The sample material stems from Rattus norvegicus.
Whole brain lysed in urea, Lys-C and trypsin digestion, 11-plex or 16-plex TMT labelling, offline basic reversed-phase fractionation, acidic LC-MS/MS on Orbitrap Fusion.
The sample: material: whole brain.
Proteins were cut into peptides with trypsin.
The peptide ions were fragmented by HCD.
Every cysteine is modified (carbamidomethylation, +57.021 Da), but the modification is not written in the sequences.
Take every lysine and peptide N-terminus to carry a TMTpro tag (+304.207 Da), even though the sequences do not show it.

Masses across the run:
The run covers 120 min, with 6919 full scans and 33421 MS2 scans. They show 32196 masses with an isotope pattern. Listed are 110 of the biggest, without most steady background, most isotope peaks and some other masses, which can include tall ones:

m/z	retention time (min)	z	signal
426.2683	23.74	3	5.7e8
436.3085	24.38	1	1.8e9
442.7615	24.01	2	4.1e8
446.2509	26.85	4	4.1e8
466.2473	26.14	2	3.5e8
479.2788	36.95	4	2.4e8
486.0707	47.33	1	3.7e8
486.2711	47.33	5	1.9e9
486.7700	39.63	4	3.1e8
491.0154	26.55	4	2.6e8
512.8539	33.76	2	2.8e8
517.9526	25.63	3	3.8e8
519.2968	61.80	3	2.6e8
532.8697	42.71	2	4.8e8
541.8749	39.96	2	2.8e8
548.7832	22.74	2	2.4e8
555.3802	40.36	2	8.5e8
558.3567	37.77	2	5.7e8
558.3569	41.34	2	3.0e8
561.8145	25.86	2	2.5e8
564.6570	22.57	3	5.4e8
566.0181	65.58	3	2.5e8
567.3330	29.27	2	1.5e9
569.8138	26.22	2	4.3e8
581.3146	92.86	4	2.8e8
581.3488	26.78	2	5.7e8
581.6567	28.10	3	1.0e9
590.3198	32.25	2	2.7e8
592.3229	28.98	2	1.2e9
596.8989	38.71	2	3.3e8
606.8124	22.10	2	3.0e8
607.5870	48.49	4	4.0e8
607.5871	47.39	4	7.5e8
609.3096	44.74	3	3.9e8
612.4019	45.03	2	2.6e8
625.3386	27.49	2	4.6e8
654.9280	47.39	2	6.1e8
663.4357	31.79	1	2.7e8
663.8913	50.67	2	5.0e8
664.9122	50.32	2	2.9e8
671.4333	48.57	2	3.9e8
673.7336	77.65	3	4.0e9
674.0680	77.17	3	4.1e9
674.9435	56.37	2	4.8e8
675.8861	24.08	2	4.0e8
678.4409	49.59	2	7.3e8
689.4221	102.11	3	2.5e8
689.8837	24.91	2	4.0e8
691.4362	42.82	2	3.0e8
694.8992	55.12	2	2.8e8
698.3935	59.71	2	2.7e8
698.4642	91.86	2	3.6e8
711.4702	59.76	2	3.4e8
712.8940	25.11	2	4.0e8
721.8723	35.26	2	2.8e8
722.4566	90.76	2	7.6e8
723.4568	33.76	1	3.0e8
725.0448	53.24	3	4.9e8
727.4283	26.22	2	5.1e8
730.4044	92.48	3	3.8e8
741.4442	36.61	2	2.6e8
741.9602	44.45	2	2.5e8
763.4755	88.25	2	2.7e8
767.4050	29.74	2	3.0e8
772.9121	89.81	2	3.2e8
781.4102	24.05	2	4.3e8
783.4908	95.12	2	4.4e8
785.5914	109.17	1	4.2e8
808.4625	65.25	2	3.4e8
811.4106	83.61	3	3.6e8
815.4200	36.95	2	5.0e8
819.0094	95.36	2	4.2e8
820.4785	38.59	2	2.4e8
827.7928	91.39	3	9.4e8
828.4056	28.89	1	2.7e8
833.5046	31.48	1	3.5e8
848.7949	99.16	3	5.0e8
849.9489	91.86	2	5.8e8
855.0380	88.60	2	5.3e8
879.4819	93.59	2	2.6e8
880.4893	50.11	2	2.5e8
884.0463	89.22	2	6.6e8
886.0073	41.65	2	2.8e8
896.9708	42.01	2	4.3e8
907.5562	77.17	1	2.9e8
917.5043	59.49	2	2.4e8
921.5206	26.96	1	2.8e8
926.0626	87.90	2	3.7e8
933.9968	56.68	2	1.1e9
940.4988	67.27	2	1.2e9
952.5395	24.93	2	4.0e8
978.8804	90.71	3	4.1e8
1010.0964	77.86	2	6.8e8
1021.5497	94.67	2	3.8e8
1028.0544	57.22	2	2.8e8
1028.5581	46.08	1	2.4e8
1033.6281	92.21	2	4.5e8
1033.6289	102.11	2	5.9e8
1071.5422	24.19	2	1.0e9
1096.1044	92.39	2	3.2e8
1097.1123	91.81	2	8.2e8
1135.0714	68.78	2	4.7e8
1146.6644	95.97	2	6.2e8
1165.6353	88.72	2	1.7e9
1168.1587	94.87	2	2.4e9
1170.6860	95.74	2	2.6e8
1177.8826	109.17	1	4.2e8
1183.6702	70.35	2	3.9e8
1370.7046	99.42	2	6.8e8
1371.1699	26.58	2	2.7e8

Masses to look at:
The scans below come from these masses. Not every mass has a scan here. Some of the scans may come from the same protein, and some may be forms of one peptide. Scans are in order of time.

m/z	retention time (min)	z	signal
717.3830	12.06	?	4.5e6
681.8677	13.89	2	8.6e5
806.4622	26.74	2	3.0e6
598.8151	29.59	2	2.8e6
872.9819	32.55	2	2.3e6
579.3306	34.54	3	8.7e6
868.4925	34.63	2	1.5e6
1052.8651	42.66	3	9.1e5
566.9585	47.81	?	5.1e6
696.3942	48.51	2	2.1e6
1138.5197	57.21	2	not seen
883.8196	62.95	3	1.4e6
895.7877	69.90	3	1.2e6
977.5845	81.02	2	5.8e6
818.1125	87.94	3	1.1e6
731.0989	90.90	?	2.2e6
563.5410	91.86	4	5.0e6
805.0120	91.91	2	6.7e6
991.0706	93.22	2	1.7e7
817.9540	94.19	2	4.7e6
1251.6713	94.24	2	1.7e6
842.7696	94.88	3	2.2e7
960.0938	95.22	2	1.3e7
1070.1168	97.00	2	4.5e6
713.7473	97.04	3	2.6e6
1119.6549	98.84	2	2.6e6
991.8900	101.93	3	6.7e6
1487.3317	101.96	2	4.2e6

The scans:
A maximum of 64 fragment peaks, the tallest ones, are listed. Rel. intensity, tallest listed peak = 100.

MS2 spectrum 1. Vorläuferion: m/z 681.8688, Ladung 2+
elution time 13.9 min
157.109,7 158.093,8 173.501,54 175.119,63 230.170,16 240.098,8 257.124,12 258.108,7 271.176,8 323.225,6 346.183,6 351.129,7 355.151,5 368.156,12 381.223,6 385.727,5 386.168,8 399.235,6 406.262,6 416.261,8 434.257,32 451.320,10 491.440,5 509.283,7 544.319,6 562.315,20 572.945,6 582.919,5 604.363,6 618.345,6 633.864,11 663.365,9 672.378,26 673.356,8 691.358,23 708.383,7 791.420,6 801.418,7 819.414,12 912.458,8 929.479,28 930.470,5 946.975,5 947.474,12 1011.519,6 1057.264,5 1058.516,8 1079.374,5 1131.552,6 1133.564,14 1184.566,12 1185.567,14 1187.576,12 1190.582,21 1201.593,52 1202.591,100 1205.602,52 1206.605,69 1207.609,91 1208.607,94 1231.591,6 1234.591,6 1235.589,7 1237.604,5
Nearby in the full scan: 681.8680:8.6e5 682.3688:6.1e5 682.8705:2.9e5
Proposed sequence: EQEQQQLR
Match confidence: very high
Fragment assignments: [(157.109, "y1-H2O"), (158.093, "y1-NH3"), (175.119, "y1"), (271.176, "y2-NH3"), (368.156, "internal QEQ-H2O"), (386.168, "internal QEQ"), (399.235, "y3-NH3"), (406.262, "a1"), (416.261, "y3"), (434.257, "b1"), (544.319, "y4"), (562.315, "b2"), (663.365, "a3"), (672.378, "y5"), (673.356, "prec-NH3^2"), (691.358, "b3"), (791.420, "a4"), (801.418, "y6"), (819.414, "b4"), (912.458, "y7-NH3"), (929.479, "y7"), (947.474, "b5"), (1058.516, "b6-NH3")]

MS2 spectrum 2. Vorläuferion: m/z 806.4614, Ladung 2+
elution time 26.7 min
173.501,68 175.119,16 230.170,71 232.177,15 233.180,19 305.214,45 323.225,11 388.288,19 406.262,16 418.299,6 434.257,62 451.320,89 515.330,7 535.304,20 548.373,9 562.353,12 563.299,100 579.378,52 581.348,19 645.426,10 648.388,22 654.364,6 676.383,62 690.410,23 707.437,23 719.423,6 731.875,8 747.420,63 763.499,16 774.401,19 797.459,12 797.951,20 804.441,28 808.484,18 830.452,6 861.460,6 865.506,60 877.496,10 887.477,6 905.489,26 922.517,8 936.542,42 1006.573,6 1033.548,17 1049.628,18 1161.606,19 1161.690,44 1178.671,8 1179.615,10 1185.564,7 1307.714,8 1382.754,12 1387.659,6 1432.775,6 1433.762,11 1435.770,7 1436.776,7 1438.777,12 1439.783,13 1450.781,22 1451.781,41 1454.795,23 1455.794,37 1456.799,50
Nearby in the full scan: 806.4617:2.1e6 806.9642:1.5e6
Proposed sequence: EELAGTQQK
Match confidence: very high
Fragment assignments: [(305.214, "cleaved tag"), (406.262, "a1"), (434.257, "b1"), (451.320, "y1"), (535.304, "a2"), (562.353, "y2-NH3"), (563.299, "b2"), (579.378, "y2"), (648.388, "a3"), (676.383, "b3"), (690.410, "y3-NH3"), (707.437, "y3"), (719.423, "a4"), (747.420, "b4"), (797.459, "prec-H2O^2"), (797.951, "prec-NH3^2"), (804.441, "b5"), (808.484, "y4"), (865.506, "y5"), (877.496, "a6"), (887.477, "b6-H2O"), (905.489, "b6"), (936.542, "y6"), (1033.548, "b7"), (1049.628, "y7"), (1161.606, "b8"), (1178.671, "y8")]

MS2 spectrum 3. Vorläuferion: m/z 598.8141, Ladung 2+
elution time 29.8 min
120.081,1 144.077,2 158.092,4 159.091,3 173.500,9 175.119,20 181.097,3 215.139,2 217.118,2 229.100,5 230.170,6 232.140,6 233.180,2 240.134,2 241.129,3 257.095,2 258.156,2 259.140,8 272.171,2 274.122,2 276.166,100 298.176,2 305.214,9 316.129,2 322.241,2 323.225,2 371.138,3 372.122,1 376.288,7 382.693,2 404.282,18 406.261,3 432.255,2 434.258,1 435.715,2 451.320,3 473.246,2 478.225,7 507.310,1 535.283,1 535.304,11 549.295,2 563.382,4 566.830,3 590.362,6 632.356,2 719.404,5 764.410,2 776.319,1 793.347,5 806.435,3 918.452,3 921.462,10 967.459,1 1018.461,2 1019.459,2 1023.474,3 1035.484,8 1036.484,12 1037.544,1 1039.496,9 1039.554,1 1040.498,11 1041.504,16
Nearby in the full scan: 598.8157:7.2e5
Proposed sequence: VWESDTR
Match confidence: very high
Fragment assignments: [(158.092, "y1-NH3"), (159.091, "imm(W)"), (175.119, "y1"), (258.156, "y2-H2O"), (259.140, "y2-NH3"), (276.166, "y2"), (305.214, "cleaved tag"), (316.129, "internal WE"), (376.288, "a1"), (404.282, "b1"), (478.225, "y4"), (590.362, "b2"), (719.404, "b3"), (776.319, "y6-NH3"), (793.347, "y6"), (806.435, "b4"), (921.462, "b5")]

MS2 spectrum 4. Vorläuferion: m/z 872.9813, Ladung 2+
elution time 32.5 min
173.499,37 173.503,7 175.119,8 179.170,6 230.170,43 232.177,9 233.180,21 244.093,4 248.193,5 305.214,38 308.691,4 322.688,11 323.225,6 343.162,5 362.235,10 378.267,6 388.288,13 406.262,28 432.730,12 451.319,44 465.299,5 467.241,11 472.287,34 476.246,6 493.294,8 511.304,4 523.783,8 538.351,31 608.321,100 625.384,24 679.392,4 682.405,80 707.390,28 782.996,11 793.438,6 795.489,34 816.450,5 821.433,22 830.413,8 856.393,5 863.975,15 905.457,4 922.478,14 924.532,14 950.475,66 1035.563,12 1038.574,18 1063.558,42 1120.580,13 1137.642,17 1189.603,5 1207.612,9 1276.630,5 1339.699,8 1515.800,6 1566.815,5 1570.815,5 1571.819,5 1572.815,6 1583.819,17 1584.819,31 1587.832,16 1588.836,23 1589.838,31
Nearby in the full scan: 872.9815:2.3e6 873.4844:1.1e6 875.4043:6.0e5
Proposed sequence: TSDVNEIGSSK
Match confidence: very high
Fragment assignments: [(244.093, "internal NE"), (305.214, "cleaved tag"), (343.162, "internal VNE"), (378.267, "a1"), (406.262, "b1"), (451.319, "y1"), (465.299, "a2"), (493.294, "b2"), (538.351, "y2"), (608.321, "b3"), (625.384, "y3"), (679.392, "a4"), (682.405, "y4"), (707.390, "b4"), (793.438, "a5"), (795.489, "y5"), (821.433, "b5"), (863.975, "prec-H2O^2"), (922.478, "a6"), (924.532, "y6"), (950.475, "b6"), (1035.563, "a7"), (1038.574, "y7"), (1063.558, "b7"), (1120.580, "b8"), (1137.642, "y8"), (1189.603, "b9-H2O"), (1207.612, "b9"), (1276.630, "b10-H2O"), (1339.699, "y10")]

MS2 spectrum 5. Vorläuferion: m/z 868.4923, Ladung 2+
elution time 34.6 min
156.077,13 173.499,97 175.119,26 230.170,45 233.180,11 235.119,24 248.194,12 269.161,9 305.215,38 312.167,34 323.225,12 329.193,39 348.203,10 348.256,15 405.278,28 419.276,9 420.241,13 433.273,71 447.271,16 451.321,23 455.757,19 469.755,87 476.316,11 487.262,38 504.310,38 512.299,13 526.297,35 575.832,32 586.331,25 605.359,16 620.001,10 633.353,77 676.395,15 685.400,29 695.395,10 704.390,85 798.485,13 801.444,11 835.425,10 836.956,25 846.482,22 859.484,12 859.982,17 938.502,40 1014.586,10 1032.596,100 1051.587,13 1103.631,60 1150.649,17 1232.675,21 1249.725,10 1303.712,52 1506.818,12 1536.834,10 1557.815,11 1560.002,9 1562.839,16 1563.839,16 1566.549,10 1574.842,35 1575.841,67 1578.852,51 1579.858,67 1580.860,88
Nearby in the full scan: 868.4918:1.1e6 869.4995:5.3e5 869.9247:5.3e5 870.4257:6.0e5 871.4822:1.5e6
Proposed sequence: QAEAVTSPRFIGR
Match confidence: high
Fragment assignments: [(175.119, "y1"), (305.215, "cleaved tag"), (405.278, "a1"), (433.273, "b1"), (476.316, "a2"), (504.310, "b2"), (605.359, "a3"), (633.353, "b3"), (676.395, "a4"), (704.390, "b4"), (859.484, "prec-H2O^2"), (859.982, "prec-NH3^2"), (1014.586, "y9-H2O"), (1032.596, "y9"), (1103.631, "y10"), (1232.675, "y11"), (1303.712, "y12")]

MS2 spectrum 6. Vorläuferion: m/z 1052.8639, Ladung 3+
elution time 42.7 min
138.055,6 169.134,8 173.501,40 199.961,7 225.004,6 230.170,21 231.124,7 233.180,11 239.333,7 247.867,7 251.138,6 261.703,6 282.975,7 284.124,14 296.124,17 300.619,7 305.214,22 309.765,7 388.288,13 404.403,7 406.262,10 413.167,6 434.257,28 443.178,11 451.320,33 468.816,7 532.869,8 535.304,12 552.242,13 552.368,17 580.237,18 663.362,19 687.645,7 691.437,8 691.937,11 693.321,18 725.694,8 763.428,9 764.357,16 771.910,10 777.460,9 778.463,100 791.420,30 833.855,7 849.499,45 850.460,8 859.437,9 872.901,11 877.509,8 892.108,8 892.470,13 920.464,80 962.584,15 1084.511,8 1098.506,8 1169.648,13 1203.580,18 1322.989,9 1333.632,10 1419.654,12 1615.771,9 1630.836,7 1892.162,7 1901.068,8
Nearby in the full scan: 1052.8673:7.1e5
Proposed sequence: ETQQEPGEESPVPSEEHLAPETK
Match confidence: very high
Fragment assignments: [(284.124, "internal EPG"), (305.214, "cleaved tag"), (406.262, "a1"), (413.167, "internal EPGE"), (434.257, "b1"), (443.178, "internal EESP"), (451.320, "y1"), (535.304, "b2"), (552.368, "y2"), (580.237, "internal PSEEH"), (663.362, "b3"), (693.321, "internal PSEEHL"), (763.428, "a4"), (778.463, "y4"), (791.420, "b4"), (849.499, "y5"), (892.470, "a5"), (920.464, "b5"), (962.584, "y6"), (1203.580, "b8"), (1419.654, "b10"), (1615.771, "b12")]

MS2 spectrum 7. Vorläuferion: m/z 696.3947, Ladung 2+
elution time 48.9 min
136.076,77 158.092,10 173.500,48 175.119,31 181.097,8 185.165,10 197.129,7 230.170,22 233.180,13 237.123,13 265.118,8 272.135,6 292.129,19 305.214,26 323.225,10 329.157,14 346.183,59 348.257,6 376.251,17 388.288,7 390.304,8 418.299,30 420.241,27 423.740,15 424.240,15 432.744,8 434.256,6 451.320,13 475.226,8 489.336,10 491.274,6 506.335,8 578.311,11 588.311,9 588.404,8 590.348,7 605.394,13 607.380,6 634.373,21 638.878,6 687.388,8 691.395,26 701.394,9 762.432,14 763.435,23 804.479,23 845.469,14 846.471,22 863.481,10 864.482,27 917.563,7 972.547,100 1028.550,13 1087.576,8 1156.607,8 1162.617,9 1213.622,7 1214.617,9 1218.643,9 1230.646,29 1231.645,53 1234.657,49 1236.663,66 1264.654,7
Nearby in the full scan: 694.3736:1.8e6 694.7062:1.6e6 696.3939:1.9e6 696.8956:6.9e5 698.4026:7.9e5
Proposed sequence: DGTLLLEGGGR
Match confidence: very high
Fragment assignments: [(158.092, "y1-NH3"), (175.119, "y1"), (272.135, "y3-NH3"), (305.214, "cleaved tag"), (329.157, "y4-NH3"), (346.183, "y4"), (420.241, "b1"), (475.226, "y5"), (578.311, "b3"), (588.311, "y6"), (687.388, "prec-H2O^2"), (691.395, "b4"), (701.394, "y7"), (804.479, "b5"), (917.563, "b6"), (972.547, "y10")]

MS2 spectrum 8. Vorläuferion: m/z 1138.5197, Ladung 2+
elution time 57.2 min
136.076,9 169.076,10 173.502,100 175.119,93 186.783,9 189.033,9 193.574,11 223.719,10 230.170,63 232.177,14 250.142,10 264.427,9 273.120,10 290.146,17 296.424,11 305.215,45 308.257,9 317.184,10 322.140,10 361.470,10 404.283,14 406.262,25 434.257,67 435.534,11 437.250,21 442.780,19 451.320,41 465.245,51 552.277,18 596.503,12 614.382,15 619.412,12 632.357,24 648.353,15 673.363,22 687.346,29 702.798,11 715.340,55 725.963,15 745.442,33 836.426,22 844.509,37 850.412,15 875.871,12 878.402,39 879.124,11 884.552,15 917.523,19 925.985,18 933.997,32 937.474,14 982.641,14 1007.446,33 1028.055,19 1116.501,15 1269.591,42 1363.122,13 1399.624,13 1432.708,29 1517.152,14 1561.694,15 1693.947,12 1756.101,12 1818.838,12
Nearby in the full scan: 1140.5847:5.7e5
Proposed sequence: CSYYETCATYGLNVDR
Match confidence: very high
Fragment assignments: [(136.076, "imm(Y)"), (175.119, "y1"), (273.120, "y2-NH3"), (290.146, "y2"), (305.215, "cleaved tag"), (322.140, "internal TYG"), (437.250, "a1"), (465.245, "b1"), (552.277, "b2"), (673.363, "y6"), (687.346, "a3"), (715.340, "b3"), (836.426, "y7"), (850.412, "a4"), (878.402, "b4"), (937.474, "y8"), (1007.446, "b5"), (1269.591, "y11"), (1561.694, "y13")]

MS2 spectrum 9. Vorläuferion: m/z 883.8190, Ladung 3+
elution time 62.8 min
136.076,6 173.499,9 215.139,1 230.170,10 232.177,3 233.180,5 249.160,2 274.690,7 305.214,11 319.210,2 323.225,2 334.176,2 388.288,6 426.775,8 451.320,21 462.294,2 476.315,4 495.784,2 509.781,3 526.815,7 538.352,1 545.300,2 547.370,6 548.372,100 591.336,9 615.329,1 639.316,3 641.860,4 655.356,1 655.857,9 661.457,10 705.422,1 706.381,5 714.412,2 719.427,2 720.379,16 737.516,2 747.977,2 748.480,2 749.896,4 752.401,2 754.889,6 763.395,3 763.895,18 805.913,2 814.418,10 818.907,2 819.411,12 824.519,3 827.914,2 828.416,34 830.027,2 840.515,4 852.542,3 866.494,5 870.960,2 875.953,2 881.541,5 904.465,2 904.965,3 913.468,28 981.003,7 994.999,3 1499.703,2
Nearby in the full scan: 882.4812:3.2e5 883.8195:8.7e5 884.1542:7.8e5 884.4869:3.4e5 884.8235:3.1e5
Proposed sequence: KDAEEEESELGYIPK
Match confidence: very high
Fragment assignments: [(136.076, "imm(Y)"), (274.690, "y2^2"), (305.214, "cleaved tag"), (334.176, "internal LGY"), (426.775, "b2^2"), (451.320, "y1"), (462.294, "b3^2"), (526.815, "b4^2"), (548.372, "y2"), (591.336, "b5^2"), (655.857, "b6^2"), (661.457, "y3"), (720.379, "b7^2"), (737.516, "b1"), (754.889, "b8-H2O^2"), (763.895, "b8^2"), (819.411, "b9-H2O^2"), (824.519, "y4"), (828.416, "b9^2"), (852.542, "b2"), (875.953, "b10-H2O^2"), (881.541, "y5"), (904.465, "b11-H2O^2"), (904.965, "b11-H2O^2 M+1"), (913.468, "b11^2"), (994.999, "b12^2")]

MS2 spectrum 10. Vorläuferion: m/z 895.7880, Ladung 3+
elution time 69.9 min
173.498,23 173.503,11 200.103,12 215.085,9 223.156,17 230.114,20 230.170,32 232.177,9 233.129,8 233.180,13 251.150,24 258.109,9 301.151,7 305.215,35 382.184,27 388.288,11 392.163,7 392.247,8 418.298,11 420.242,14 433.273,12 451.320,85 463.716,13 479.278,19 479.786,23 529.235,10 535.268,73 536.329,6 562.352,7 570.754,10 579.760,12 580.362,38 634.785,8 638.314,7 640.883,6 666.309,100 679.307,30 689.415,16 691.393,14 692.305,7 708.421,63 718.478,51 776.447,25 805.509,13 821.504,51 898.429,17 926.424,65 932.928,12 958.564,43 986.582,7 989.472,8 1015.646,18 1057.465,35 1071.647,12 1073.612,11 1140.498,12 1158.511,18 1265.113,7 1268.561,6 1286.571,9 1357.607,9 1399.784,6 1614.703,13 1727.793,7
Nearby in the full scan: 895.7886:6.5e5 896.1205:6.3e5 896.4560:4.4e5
Proposed sequence: DDMPYMTQAQEIHLQEK
Match confidence: very high
Fragment assignments: [(200.103, "internal QA"), (223.156, "internal IH-CO"), (230.114, "internal TQ"), (251.150, "internal IH"), (258.109, "internal QE"), (301.151, "internal TQA"), (305.215, "cleaved tag"), (392.163, "internal MPY"), (392.247, "a1"), (420.242, "b1"), (451.320, "y1"), (479.786, "y5^2"), (535.268, "b2"), (536.329, "y6^2"), (562.352, "y2-H2O"), (580.362, "y2"), (638.314, "a3"), (666.309, "b3"), (691.393, "y3-NH3"), (692.305, "internal PYMTQA"), (708.421, "y3"), (821.504, "y4"), (898.429, "a5"), (926.424, "b5"), (932.928, "b13^2"), (958.564, "y5"), (989.472, "b14^2"), (1057.465, "b6"), (1071.647, "y6"), (1140.498, "b7-H2O"), (1158.511, "b7"), (1268.561, "b8-H2O"), (1286.571, "b8"), (1357.607, "b9"), (1399.784, "y9"), (1614.703, "b11"), (1727.793, "b12")]

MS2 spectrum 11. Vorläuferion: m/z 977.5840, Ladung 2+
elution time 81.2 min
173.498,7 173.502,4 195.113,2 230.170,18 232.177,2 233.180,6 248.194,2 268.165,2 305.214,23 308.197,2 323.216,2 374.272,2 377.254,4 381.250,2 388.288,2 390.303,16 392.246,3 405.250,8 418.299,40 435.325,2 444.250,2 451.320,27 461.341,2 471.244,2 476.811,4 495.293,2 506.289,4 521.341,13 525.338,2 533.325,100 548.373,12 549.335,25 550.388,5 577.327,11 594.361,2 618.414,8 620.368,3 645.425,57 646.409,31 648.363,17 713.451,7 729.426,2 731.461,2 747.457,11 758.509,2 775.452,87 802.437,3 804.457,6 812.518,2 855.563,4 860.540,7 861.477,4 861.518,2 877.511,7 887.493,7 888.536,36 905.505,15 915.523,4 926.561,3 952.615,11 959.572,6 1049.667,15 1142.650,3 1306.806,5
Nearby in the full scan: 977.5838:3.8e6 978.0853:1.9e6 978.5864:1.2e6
Proposed sequence: SNAAPGLLNVYVK
Match confidence: very high
Fragment assignments: [(305.214, "cleaved tag"), (392.246, "b1"), (451.320, "y1"), (506.289, "b2"), (549.335, "a3"), (550.388, "y2"), (577.327, "b3"), (620.368, "a4"), (648.363, "b4"), (713.451, "y3"), (802.437, "b6"), (812.518, "y4"), (915.523, "b7"), (926.561, "y5"), (1142.650, "b9"), (1306.806, "y9")]
Another precursor seems to contribute: PFPTGTPPPLPPK (2+), giving y2 548.373, y3 645.425, y4 758.509, b5 804.457, y5 855.563, b6 905.505, y6 952.615, y7 1049.667

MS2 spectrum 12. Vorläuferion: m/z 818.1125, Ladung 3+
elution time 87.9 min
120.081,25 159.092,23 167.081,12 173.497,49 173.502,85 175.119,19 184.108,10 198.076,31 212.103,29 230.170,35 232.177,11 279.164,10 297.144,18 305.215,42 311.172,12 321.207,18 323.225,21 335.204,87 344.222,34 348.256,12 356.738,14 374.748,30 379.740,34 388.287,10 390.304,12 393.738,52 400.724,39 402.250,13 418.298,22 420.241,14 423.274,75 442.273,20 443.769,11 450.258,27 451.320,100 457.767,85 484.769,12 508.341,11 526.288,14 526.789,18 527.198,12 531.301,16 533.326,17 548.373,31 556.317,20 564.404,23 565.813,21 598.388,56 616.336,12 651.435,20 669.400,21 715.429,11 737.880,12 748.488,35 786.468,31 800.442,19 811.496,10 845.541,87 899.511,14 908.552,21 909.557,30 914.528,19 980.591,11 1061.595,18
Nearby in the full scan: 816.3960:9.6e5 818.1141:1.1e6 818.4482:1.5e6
Proposed sequence: HNIMVSTEWAAPNVFK
Match confidence: very high
Fragment assignments: [(120.081, "imm(F)"), (159.092, "imm(W)"), (305.215, "cleaved tag"), (311.172, "internal PNV"), (335.204, "b3^2"), (400.724, "b4^2"), (442.273, "b1"), (450.258, "b5^2"), (451.320, "y1"), (484.769, "b6-H2O^2"), (556.317, "b2"), (598.388, "y2"), (669.400, "b3"), (800.442, "b4"), (811.496, "y4"), (899.511, "b5"), (908.552, "y5")]

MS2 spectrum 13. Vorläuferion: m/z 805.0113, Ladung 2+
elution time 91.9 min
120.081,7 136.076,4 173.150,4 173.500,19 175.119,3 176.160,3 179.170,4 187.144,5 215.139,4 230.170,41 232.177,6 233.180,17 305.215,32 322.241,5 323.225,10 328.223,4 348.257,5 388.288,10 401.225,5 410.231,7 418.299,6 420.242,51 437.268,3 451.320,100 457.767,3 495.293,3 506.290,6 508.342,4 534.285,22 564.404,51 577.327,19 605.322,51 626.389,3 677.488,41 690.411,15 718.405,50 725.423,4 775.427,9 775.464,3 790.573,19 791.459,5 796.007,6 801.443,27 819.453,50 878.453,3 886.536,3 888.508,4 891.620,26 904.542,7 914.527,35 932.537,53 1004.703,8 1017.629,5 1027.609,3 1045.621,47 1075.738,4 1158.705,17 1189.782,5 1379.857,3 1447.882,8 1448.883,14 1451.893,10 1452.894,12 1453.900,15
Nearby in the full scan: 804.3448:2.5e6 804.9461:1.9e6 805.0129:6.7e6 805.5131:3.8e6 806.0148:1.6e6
Proposed sequence: DNALTLLIK
Match confidence: very high
Fragment assignments: [(187.144, "internal LT-CO"), (215.139, "internal LT"), (305.215, "cleaved tag"), (328.223, "internal LTL"), (420.242, "b1"), (451.320, "y1"), (506.290, "a2"), (534.285, "b2"), (564.404, "y2"), (577.327, "a3"), (605.322, "b3"), (677.488, "y3"), (690.411, "a4"), (718.405, "b4"), (790.573, "y4"), (791.459, "a5"), (796.007, "prec-H2O^2"), (801.443, "b5-H2O"), (819.453, "b5"), (891.620, "y5"), (904.542, "a6"), (914.527, "b6-H2O"), (932.537, "b6"), (1004.703, "y6"), (1017.629, "a7"), (1027.609, "b7-H2O"), (1045.621, "b7"), (1075.738, "y7"), (1158.705, "b8"), (1189.782, "y8")]

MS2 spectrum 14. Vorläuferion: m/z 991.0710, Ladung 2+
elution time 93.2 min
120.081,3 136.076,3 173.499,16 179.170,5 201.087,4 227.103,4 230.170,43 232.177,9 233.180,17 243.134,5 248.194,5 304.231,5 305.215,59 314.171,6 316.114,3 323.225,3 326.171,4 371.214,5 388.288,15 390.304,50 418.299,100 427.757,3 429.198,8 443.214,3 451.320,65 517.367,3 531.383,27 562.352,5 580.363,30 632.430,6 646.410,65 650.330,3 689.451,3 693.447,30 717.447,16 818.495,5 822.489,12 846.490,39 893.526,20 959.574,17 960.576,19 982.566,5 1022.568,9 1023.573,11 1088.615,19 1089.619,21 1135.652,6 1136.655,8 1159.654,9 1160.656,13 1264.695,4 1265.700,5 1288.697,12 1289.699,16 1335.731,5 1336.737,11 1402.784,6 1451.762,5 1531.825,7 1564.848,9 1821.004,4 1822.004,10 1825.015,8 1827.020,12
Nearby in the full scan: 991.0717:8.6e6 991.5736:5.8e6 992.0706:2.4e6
Proposed sequence: ILDAELEAELEK
Match confidence: very high
Fragment assignments: [(201.087, "internal AE"), (243.134, "internal EL"), (305.215, "cleaved tag"), (314.171, "internal AEL"), (316.114, "internal DAE"), (390.304, "a1"), (418.299, "b1"), (429.198, "internal LDAE"), (443.214, "internal AELE"), (451.320, "y1"), (531.383, "b2"), (562.352, "y2-H2O"), (580.363, "y2"), (646.410, "b3"), (689.451, "a4"), (693.447, "y3"), (717.447, "b4"), (818.495, "a5"), (822.489, "y4"), (846.490, "b5"), (893.526, "y5"), (959.574, "b6"), (960.576, "b6 M+1"), (982.566, "prec-NH3^2"), (1022.568, "y6"), (1023.573, "y6 M+1"), (1088.615, "b7"), (1089.619, "b7 M+1"), (1135.652, "y7"), (1136.655, "y7 M+1"), (1159.654, "b8"), (1160.656, "b8 M+1"), (1264.695, "y8"), (1265.700, "y8 M+1"), (1288.697, "b9"), (1289.699, "b9 M+1"), (1335.731, "y9")]

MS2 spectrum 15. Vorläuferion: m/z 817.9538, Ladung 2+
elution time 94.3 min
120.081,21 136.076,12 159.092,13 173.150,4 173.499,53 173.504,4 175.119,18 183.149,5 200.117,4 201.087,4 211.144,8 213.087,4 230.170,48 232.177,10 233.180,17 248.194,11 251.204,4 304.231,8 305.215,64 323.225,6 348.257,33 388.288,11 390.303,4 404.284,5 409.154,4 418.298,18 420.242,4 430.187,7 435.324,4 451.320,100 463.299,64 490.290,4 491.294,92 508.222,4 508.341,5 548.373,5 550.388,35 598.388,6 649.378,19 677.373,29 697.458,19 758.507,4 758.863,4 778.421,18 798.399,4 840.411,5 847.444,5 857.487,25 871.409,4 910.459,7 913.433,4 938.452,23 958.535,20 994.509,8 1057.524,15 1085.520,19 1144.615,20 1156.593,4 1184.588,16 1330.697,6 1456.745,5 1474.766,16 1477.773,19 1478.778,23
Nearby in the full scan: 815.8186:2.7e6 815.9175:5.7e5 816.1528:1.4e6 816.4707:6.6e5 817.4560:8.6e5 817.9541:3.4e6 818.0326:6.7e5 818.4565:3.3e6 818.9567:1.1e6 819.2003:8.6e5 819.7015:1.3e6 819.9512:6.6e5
Proposed sequence: WWTCFVK
Match confidence: very high
Fragment assignments: [(120.081, "imm(F)"), (159.092, "imm(W)"), (305.215, "cleaved tag"), (409.154, "internal TCF"), (451.320, "y1"), (463.299, "a1"), (491.294, "b1"), (508.222, "internal TCFV"), (550.388, "y2"), (649.378, "a2"), (677.373, "b2"), (697.458, "y3"), (778.421, "b3"), (857.487, "y4"), (910.459, "a4"), (938.452, "b4"), (958.535, "y5"), (1057.524, "a5"), (1085.520, "b5"), (1144.615, "y6"), (1156.593, "a6"), (1184.588, "b6")]

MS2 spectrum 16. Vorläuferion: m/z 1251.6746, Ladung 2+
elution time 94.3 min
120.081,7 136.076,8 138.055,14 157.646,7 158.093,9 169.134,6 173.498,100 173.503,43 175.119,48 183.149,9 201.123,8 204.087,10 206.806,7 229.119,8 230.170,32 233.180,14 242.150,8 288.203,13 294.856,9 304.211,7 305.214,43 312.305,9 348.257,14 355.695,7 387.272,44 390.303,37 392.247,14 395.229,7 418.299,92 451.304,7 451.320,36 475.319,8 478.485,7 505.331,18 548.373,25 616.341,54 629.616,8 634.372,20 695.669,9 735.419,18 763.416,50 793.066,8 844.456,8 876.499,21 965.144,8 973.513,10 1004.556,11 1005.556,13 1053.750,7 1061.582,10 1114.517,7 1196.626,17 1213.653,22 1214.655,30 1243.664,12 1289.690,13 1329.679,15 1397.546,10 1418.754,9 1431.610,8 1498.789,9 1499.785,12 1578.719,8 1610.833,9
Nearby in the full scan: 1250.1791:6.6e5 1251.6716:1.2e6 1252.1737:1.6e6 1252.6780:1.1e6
Proposed sequence: LSEELQGLDQLQLDNDVLR
Match confidence: very high
Fragment assignments: [(158.093, "y1-NH3"), (175.119, "y1"), (201.123, "internal LD-CO"), (229.119, "internal LD"), (242.150, "internal LQ"), (288.203, "y2"), (305.214, "cleaved tag"), (387.272, "y3"), (390.303, "a1"), (418.299, "b1"), (505.331, "b2"), (616.341, "y5"), (634.372, "b3"), (735.419, "a4"), (763.416, "b4"), (844.456, "y7"), (876.499, "b5"), (1004.556, "b6"), (1005.556, "b6 M+1"), (1061.582, "b7"), (1196.626, "y10-NH3"), (1213.653, "y10"), (1214.655, "y10 M+1"), (1289.690, "b9"), (1498.789, "y13"), (1499.785, "y13 M+1")]

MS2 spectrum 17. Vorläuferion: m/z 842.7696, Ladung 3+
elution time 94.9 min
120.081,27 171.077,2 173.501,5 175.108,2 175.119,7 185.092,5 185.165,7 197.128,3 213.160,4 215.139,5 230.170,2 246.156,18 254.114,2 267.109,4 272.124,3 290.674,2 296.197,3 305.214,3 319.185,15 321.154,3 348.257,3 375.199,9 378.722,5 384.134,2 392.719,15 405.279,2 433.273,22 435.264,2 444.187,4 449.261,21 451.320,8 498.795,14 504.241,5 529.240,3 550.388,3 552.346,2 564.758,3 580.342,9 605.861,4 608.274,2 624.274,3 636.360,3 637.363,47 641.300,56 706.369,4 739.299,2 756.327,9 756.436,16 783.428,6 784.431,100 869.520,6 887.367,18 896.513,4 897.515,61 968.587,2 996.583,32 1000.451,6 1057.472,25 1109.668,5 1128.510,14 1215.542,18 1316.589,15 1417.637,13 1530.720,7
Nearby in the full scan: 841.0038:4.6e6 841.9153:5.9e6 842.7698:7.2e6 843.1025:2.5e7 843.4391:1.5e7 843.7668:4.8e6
Proposed sequence: QFGFIVLTTSAGIMDHEEAR
Match confidence: very high
Fragment assignments: [(120.081, "imm(F)"), (175.119, "y1"), (185.165, "internal IV-CO"), (197.128, "internal LT-H2O"), (213.160, "internal IV"), (215.139, "internal LT"), (246.156, "y2"), (267.109, "internal HE"), (305.214, "cleaved tag"), (321.154, "y5^2"), (375.199, "y3"), (384.134, "internal MDH"), (405.279, "a1"), (433.273, "b1"), (444.187, "y7^2"), (504.241, "y4"), (529.240, "y9^2"), (552.346, "a2"), (564.758, "y10^2"), (580.342, "b2"), (608.274, "y11^2"), (624.274, "y5-NH3"), (637.363, "b3"), (641.300, "y5"), (739.299, "y6-NH3"), (756.327, "y6"), (756.436, "a4"), (784.431, "b4"), (869.520, "a5"), (887.367, "y7"), (897.515, "b5"), (968.587, "a6"), (996.583, "b6"), (1000.451, "y8"), (1057.472, "y9"), (1109.668, "b7"), (1128.510, "y10"), (1215.542, "y11"), (1316.589, "y12"), (1417.637, "y13"), (1530.720, "y14")]

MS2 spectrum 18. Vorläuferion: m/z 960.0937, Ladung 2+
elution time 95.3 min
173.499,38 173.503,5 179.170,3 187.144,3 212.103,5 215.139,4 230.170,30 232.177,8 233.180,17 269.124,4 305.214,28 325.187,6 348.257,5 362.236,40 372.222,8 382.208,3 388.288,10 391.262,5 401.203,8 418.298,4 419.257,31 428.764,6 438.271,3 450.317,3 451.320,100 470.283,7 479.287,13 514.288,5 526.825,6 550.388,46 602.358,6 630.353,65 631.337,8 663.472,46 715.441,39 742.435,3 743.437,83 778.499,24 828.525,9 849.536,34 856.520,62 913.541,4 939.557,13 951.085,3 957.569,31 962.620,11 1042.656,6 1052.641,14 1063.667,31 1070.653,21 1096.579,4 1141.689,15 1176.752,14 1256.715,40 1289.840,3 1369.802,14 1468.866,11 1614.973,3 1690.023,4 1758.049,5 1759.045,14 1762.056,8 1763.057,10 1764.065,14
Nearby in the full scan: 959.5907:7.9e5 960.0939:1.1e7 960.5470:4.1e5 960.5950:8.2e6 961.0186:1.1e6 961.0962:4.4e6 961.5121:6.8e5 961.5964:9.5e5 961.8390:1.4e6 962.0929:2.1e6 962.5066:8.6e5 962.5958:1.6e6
Proposed sequence: GGPNIITLADIVK
Match confidence: very high
Fragment assignments: [(187.144, "internal IT-CO"), (212.103, "internal PN"), (215.139, "internal IT"), (269.124, "internal GPN"), (305.214, "cleaved tag"), (325.187, "internal PNI"), (362.236, "b1"), (382.208, "internal GPNI"), (391.262, "a2"), (401.203, "internal TLAD"), (419.257, "b2"), (438.271, "internal PNII"), (451.320, "y1"), (550.388, "y2"), (602.358, "a4"), (630.353, "b4"), (663.472, "y3"), (715.441, "a5"), (743.437, "b5"), (778.499, "y4"), (828.525, "a6"), (849.536, "y5"), (856.520, "b6"), (939.557, "b7-H2O"), (951.085, "prec-H2O^2"), (957.569, "b7"), (962.620, "y6"), (1042.656, "a8"), (1052.641, "b8-H2O"), (1063.667, "y7"), (1070.653, "b8"), (1141.689, "b9"), (1176.752, "y8"), (1256.715, "b10"), (1289.840, "y9"), (1369.802, "b11"), (1468.866, "b12")]

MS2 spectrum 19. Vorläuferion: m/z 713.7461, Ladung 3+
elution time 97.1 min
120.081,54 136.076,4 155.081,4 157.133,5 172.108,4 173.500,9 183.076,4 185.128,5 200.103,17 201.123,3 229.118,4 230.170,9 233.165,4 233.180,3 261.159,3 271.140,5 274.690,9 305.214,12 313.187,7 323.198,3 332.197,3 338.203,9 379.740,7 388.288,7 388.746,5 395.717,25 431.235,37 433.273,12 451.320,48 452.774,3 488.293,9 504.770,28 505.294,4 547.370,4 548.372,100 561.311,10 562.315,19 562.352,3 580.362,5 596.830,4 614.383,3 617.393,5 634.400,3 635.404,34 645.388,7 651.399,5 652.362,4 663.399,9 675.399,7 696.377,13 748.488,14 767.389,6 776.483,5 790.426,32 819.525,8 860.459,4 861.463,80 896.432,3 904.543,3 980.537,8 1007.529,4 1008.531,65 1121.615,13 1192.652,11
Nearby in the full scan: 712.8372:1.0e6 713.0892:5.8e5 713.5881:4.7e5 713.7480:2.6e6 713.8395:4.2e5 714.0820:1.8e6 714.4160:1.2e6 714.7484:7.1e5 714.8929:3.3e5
Proposed sequence: QELDAFLAQALSPK
Match confidence: very high
Fragment assignments: [(120.081, "imm(F)"), (157.133, "internal LA-CO"), (172.108, "internal AQ-CO"), (185.128, "internal LA"), (200.103, "internal AQ"), (201.123, "internal LS"), (229.118, "internal LD"), (233.165, "internal FL-CO"), (261.159, "internal FL"), (271.140, "internal AQA"), (274.690, "y2^2"), (305.214, "cleaved tag"), (313.187, "internal LAQ"), (332.197, "internal AFL"), (433.273, "b1"), (451.320, "y1"), (548.372, "y2"), (562.315, "b2"), (617.393, "y3-H2O"), (635.404, "y3"), (675.399, "b3"), (748.488, "y4"), (790.426, "b4"), (819.525, "y5"), (861.463, "b5"), (980.537, "a6"), (1008.531, "b6"), (1121.615, "b7"), (1192.652, "b8")]

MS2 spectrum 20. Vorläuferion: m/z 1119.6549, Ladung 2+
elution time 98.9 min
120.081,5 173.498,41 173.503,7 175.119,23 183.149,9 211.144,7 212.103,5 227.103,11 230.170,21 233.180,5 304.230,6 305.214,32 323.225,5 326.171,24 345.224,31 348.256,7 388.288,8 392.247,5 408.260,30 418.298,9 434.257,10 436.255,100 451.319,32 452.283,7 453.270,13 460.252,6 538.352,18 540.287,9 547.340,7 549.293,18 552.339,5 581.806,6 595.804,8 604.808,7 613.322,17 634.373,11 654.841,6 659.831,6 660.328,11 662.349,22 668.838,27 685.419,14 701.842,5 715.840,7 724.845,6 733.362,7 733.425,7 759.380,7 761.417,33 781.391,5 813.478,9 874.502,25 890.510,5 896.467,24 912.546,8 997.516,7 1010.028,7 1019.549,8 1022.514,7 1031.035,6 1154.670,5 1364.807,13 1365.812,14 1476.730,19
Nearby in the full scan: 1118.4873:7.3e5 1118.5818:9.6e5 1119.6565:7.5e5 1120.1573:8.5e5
Proposed sequence: MPEVIPILEVQFSK
Match confidence: very high
Fragment assignments: [(120.081, "imm(F)"), (305.214, "cleaved tag"), (326.171, "internal PEV"), (408.260, "a1"), (436.255, "b1"), (451.319, "y1"), (453.270, "internal PILE"), (538.352, "y2"), (552.339, "internal PILEV"), (662.349, "b3"), (685.419, "y3"), (733.425, "a4"), (761.417, "b4"), (813.478, "y4"), (874.502, "b5"), (912.546, "y5"), (1154.670, "y7"), (1364.807, "y9"), (1365.812, "y9 M+1")]

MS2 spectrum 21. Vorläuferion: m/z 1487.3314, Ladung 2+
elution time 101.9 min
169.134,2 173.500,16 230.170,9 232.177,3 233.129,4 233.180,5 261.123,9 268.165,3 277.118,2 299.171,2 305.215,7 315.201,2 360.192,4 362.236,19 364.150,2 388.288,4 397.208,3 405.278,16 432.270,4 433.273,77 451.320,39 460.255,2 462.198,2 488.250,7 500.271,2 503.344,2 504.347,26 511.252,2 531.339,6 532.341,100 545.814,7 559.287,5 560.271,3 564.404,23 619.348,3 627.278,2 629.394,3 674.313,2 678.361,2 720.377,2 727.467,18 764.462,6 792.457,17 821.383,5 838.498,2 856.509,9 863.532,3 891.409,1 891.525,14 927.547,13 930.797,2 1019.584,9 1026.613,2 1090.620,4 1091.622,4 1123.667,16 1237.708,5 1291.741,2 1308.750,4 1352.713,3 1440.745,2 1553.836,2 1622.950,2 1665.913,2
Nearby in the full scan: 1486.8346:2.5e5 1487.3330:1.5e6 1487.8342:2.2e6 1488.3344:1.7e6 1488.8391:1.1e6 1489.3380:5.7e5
Proposed sequence: GAVPYVQAFDSLLANPVAEYLK
Match confidence: very high
Fragment assignments: [(233.129, "internal PY-CO"), (261.123, "internal PY"), (268.165, "internal AVP"), (299.171, "internal VQA"), (305.215, "cleaved tag"), (360.192, "internal VPY"), (362.236, "b1"), (364.150, "internal AEY"), (397.208, "internal PVAE"), (405.278, "a2"), (433.273, "b2"), (451.320, "y1"), (462.198, "internal QAFD"), (488.250, "internal PYVQ"), (504.347, "a3"), (532.341, "b3"), (559.287, "internal PYVQA"), (560.271, "internal PVAEY"), (564.404, "y2"), (629.394, "b4"), (727.467, "y3"), (764.462, "a5"), (792.457, "b5"), (838.498, "y4-H2O"), (856.509, "y4"), (863.532, "a6"), (891.525, "b6"), (927.547, "y5"), (1019.584, "b7"), (1026.613, "y6"), (1090.620, "b8"), (1091.622, "b8 M+1"), (1123.667, "y7"), (1308.750, "y9"), (1352.713, "b10"), (1665.913, "b13")]

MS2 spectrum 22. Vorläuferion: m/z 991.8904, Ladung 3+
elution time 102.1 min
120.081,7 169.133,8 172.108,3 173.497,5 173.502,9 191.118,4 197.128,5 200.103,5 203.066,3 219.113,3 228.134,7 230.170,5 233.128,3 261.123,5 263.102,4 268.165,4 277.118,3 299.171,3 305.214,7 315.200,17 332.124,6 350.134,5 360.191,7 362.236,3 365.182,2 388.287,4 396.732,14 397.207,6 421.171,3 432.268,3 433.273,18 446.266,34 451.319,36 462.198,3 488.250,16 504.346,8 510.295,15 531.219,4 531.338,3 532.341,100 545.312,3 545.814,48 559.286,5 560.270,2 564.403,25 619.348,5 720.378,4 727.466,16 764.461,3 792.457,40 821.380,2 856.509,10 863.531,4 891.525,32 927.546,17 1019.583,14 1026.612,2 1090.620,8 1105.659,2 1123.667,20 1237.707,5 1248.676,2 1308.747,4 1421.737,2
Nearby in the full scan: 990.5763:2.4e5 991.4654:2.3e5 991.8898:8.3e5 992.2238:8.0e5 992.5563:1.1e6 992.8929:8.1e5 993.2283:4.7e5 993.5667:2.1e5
Same neutral mass as scan 21, at another charge and at about the same time. The peaks in common include scan 21's y1, y2, y3, y4, y5, y6, y7 and y9.
Proposed sequence: GAVPYVQAFDSLLANPVAEYLK
Match confidence: very high
Fragment assignments: [(120.081, "imm(F)"), (169.133, "internal VP-CO"), (172.108, "internal QA-CO"), (191.118, "internal AF-CO"), (197.128, "internal VP"), (200.103, "internal QA"), (203.066, "internal DS"), (219.113, "internal AF"), (228.134, "internal VQ"), (233.128, "internal PY-CO"), (261.123, "internal PY"), (263.102, "internal FD"), (268.165, "internal AVP"), (299.171, "internal VQA"), (305.214, "cleaved tag"), (332.124, "internal FDS-H2O"), (350.134, "internal FDS"), (360.191, "internal VPY"), (362.236, "b1"), (397.207, "internal PVAE"), (421.171, "internal AFDS"), (433.273, "b2"), (451.319, "y1"), (462.198, "internal QAFD"), (488.250, "internal PYVQ"), (504.346, "a3"), (532.341, "b3"), (559.286, "internal PYVQA"), (560.270, "internal PVAEY"), (564.403, "y2"), (727.466, "y3"), (764.461, "a5"), (792.457, "b5"), (856.509, "y4"), (863.531, "a6"), (891.525, "b6"), (927.546, "y5"), (1019.583, "b7"), (1026.612, "y6"), (1090.620, "b8"), (1105.659, "y7-H2O"), (1123.667, "y7"), (1308.747, "y9"), (1421.737, "b11-H2O")]

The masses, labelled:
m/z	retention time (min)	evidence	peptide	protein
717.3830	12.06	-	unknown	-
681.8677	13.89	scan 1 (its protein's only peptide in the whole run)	EQEQQQLR	Tpcn1 (rests on one peptide)
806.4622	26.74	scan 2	EELAGTQQK	Klc2
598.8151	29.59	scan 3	VWESDTR	Agap2
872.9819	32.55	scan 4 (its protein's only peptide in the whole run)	TSDVNEIGSSK	Aftph (rests on one peptide)
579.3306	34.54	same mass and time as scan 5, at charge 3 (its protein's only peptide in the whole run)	QAEAVTSPRFIGR	Th (rests on one peptide)
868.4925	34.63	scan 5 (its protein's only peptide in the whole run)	QAEAVTSPRFIGR	Th (rests on one peptide)
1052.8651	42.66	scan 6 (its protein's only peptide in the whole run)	ETQQEPGEESPVPSEEHLAPETK	Tacc2 (rests on one peptide)
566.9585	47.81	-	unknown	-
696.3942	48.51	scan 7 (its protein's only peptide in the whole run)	DGTLLLEGGGR	Kcnq3 (rests on one peptide)
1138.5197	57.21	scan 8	CSYYETCATYGLNVDR	Agap2
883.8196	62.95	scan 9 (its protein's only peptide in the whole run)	KDAEEEESELGYIPK	Ylpm1 (rests on one peptide)
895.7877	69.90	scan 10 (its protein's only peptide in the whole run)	DDMPYMTQAQEIHLQEK	Trpm3 (rests on one peptide)
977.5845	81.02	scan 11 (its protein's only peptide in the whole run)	SNAAPGLLNVYVK	Ptprm (rests on one peptide)
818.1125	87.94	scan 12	HNIMVSTEWAAPNVFK	Selenbp1
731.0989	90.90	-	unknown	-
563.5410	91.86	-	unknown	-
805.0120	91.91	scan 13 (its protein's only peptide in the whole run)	DNALTLLIK	Unc45a (rests on one peptide)
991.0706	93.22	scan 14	ILDAELEAELEK	Chmp7
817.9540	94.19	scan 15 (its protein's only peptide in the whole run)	WWTCFVK	Actin-related protein 2/3 complex subunit 3 (A6J198) (rests on one peptide)
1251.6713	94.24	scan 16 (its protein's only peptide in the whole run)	LSEELQGLDQLQLDNDVLR	Usf1 (rests on one peptide)
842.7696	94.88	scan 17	QFGFIVLTTSAGIMDHEEAR	Rps15a
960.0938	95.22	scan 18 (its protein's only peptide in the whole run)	GGPNIITLADIVK	Csnk2a1 (rests on one peptide)
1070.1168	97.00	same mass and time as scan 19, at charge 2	QELDAFLAQALSPK	Fam120a
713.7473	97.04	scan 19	QELDAFLAQALSPK	Fam120a
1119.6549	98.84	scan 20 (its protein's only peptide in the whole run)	MPEVIPILEVQFSK	Snap47 (rests on one peptide)
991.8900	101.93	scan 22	GAVPYVQAFDSLLANPVAEYLK	Cap1
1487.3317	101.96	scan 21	GAVPYVQAFDSLLANPVAEYLK	Cap1

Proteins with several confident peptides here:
- Scans 3 and 8: 2 peptides of Arf-GAP with GTPase, ANK repeat and PH domain-containing protein 2 (Agap2, Q8CGU4). These scans cover residues 536-551 and 1004-1010 of its 1186 residues.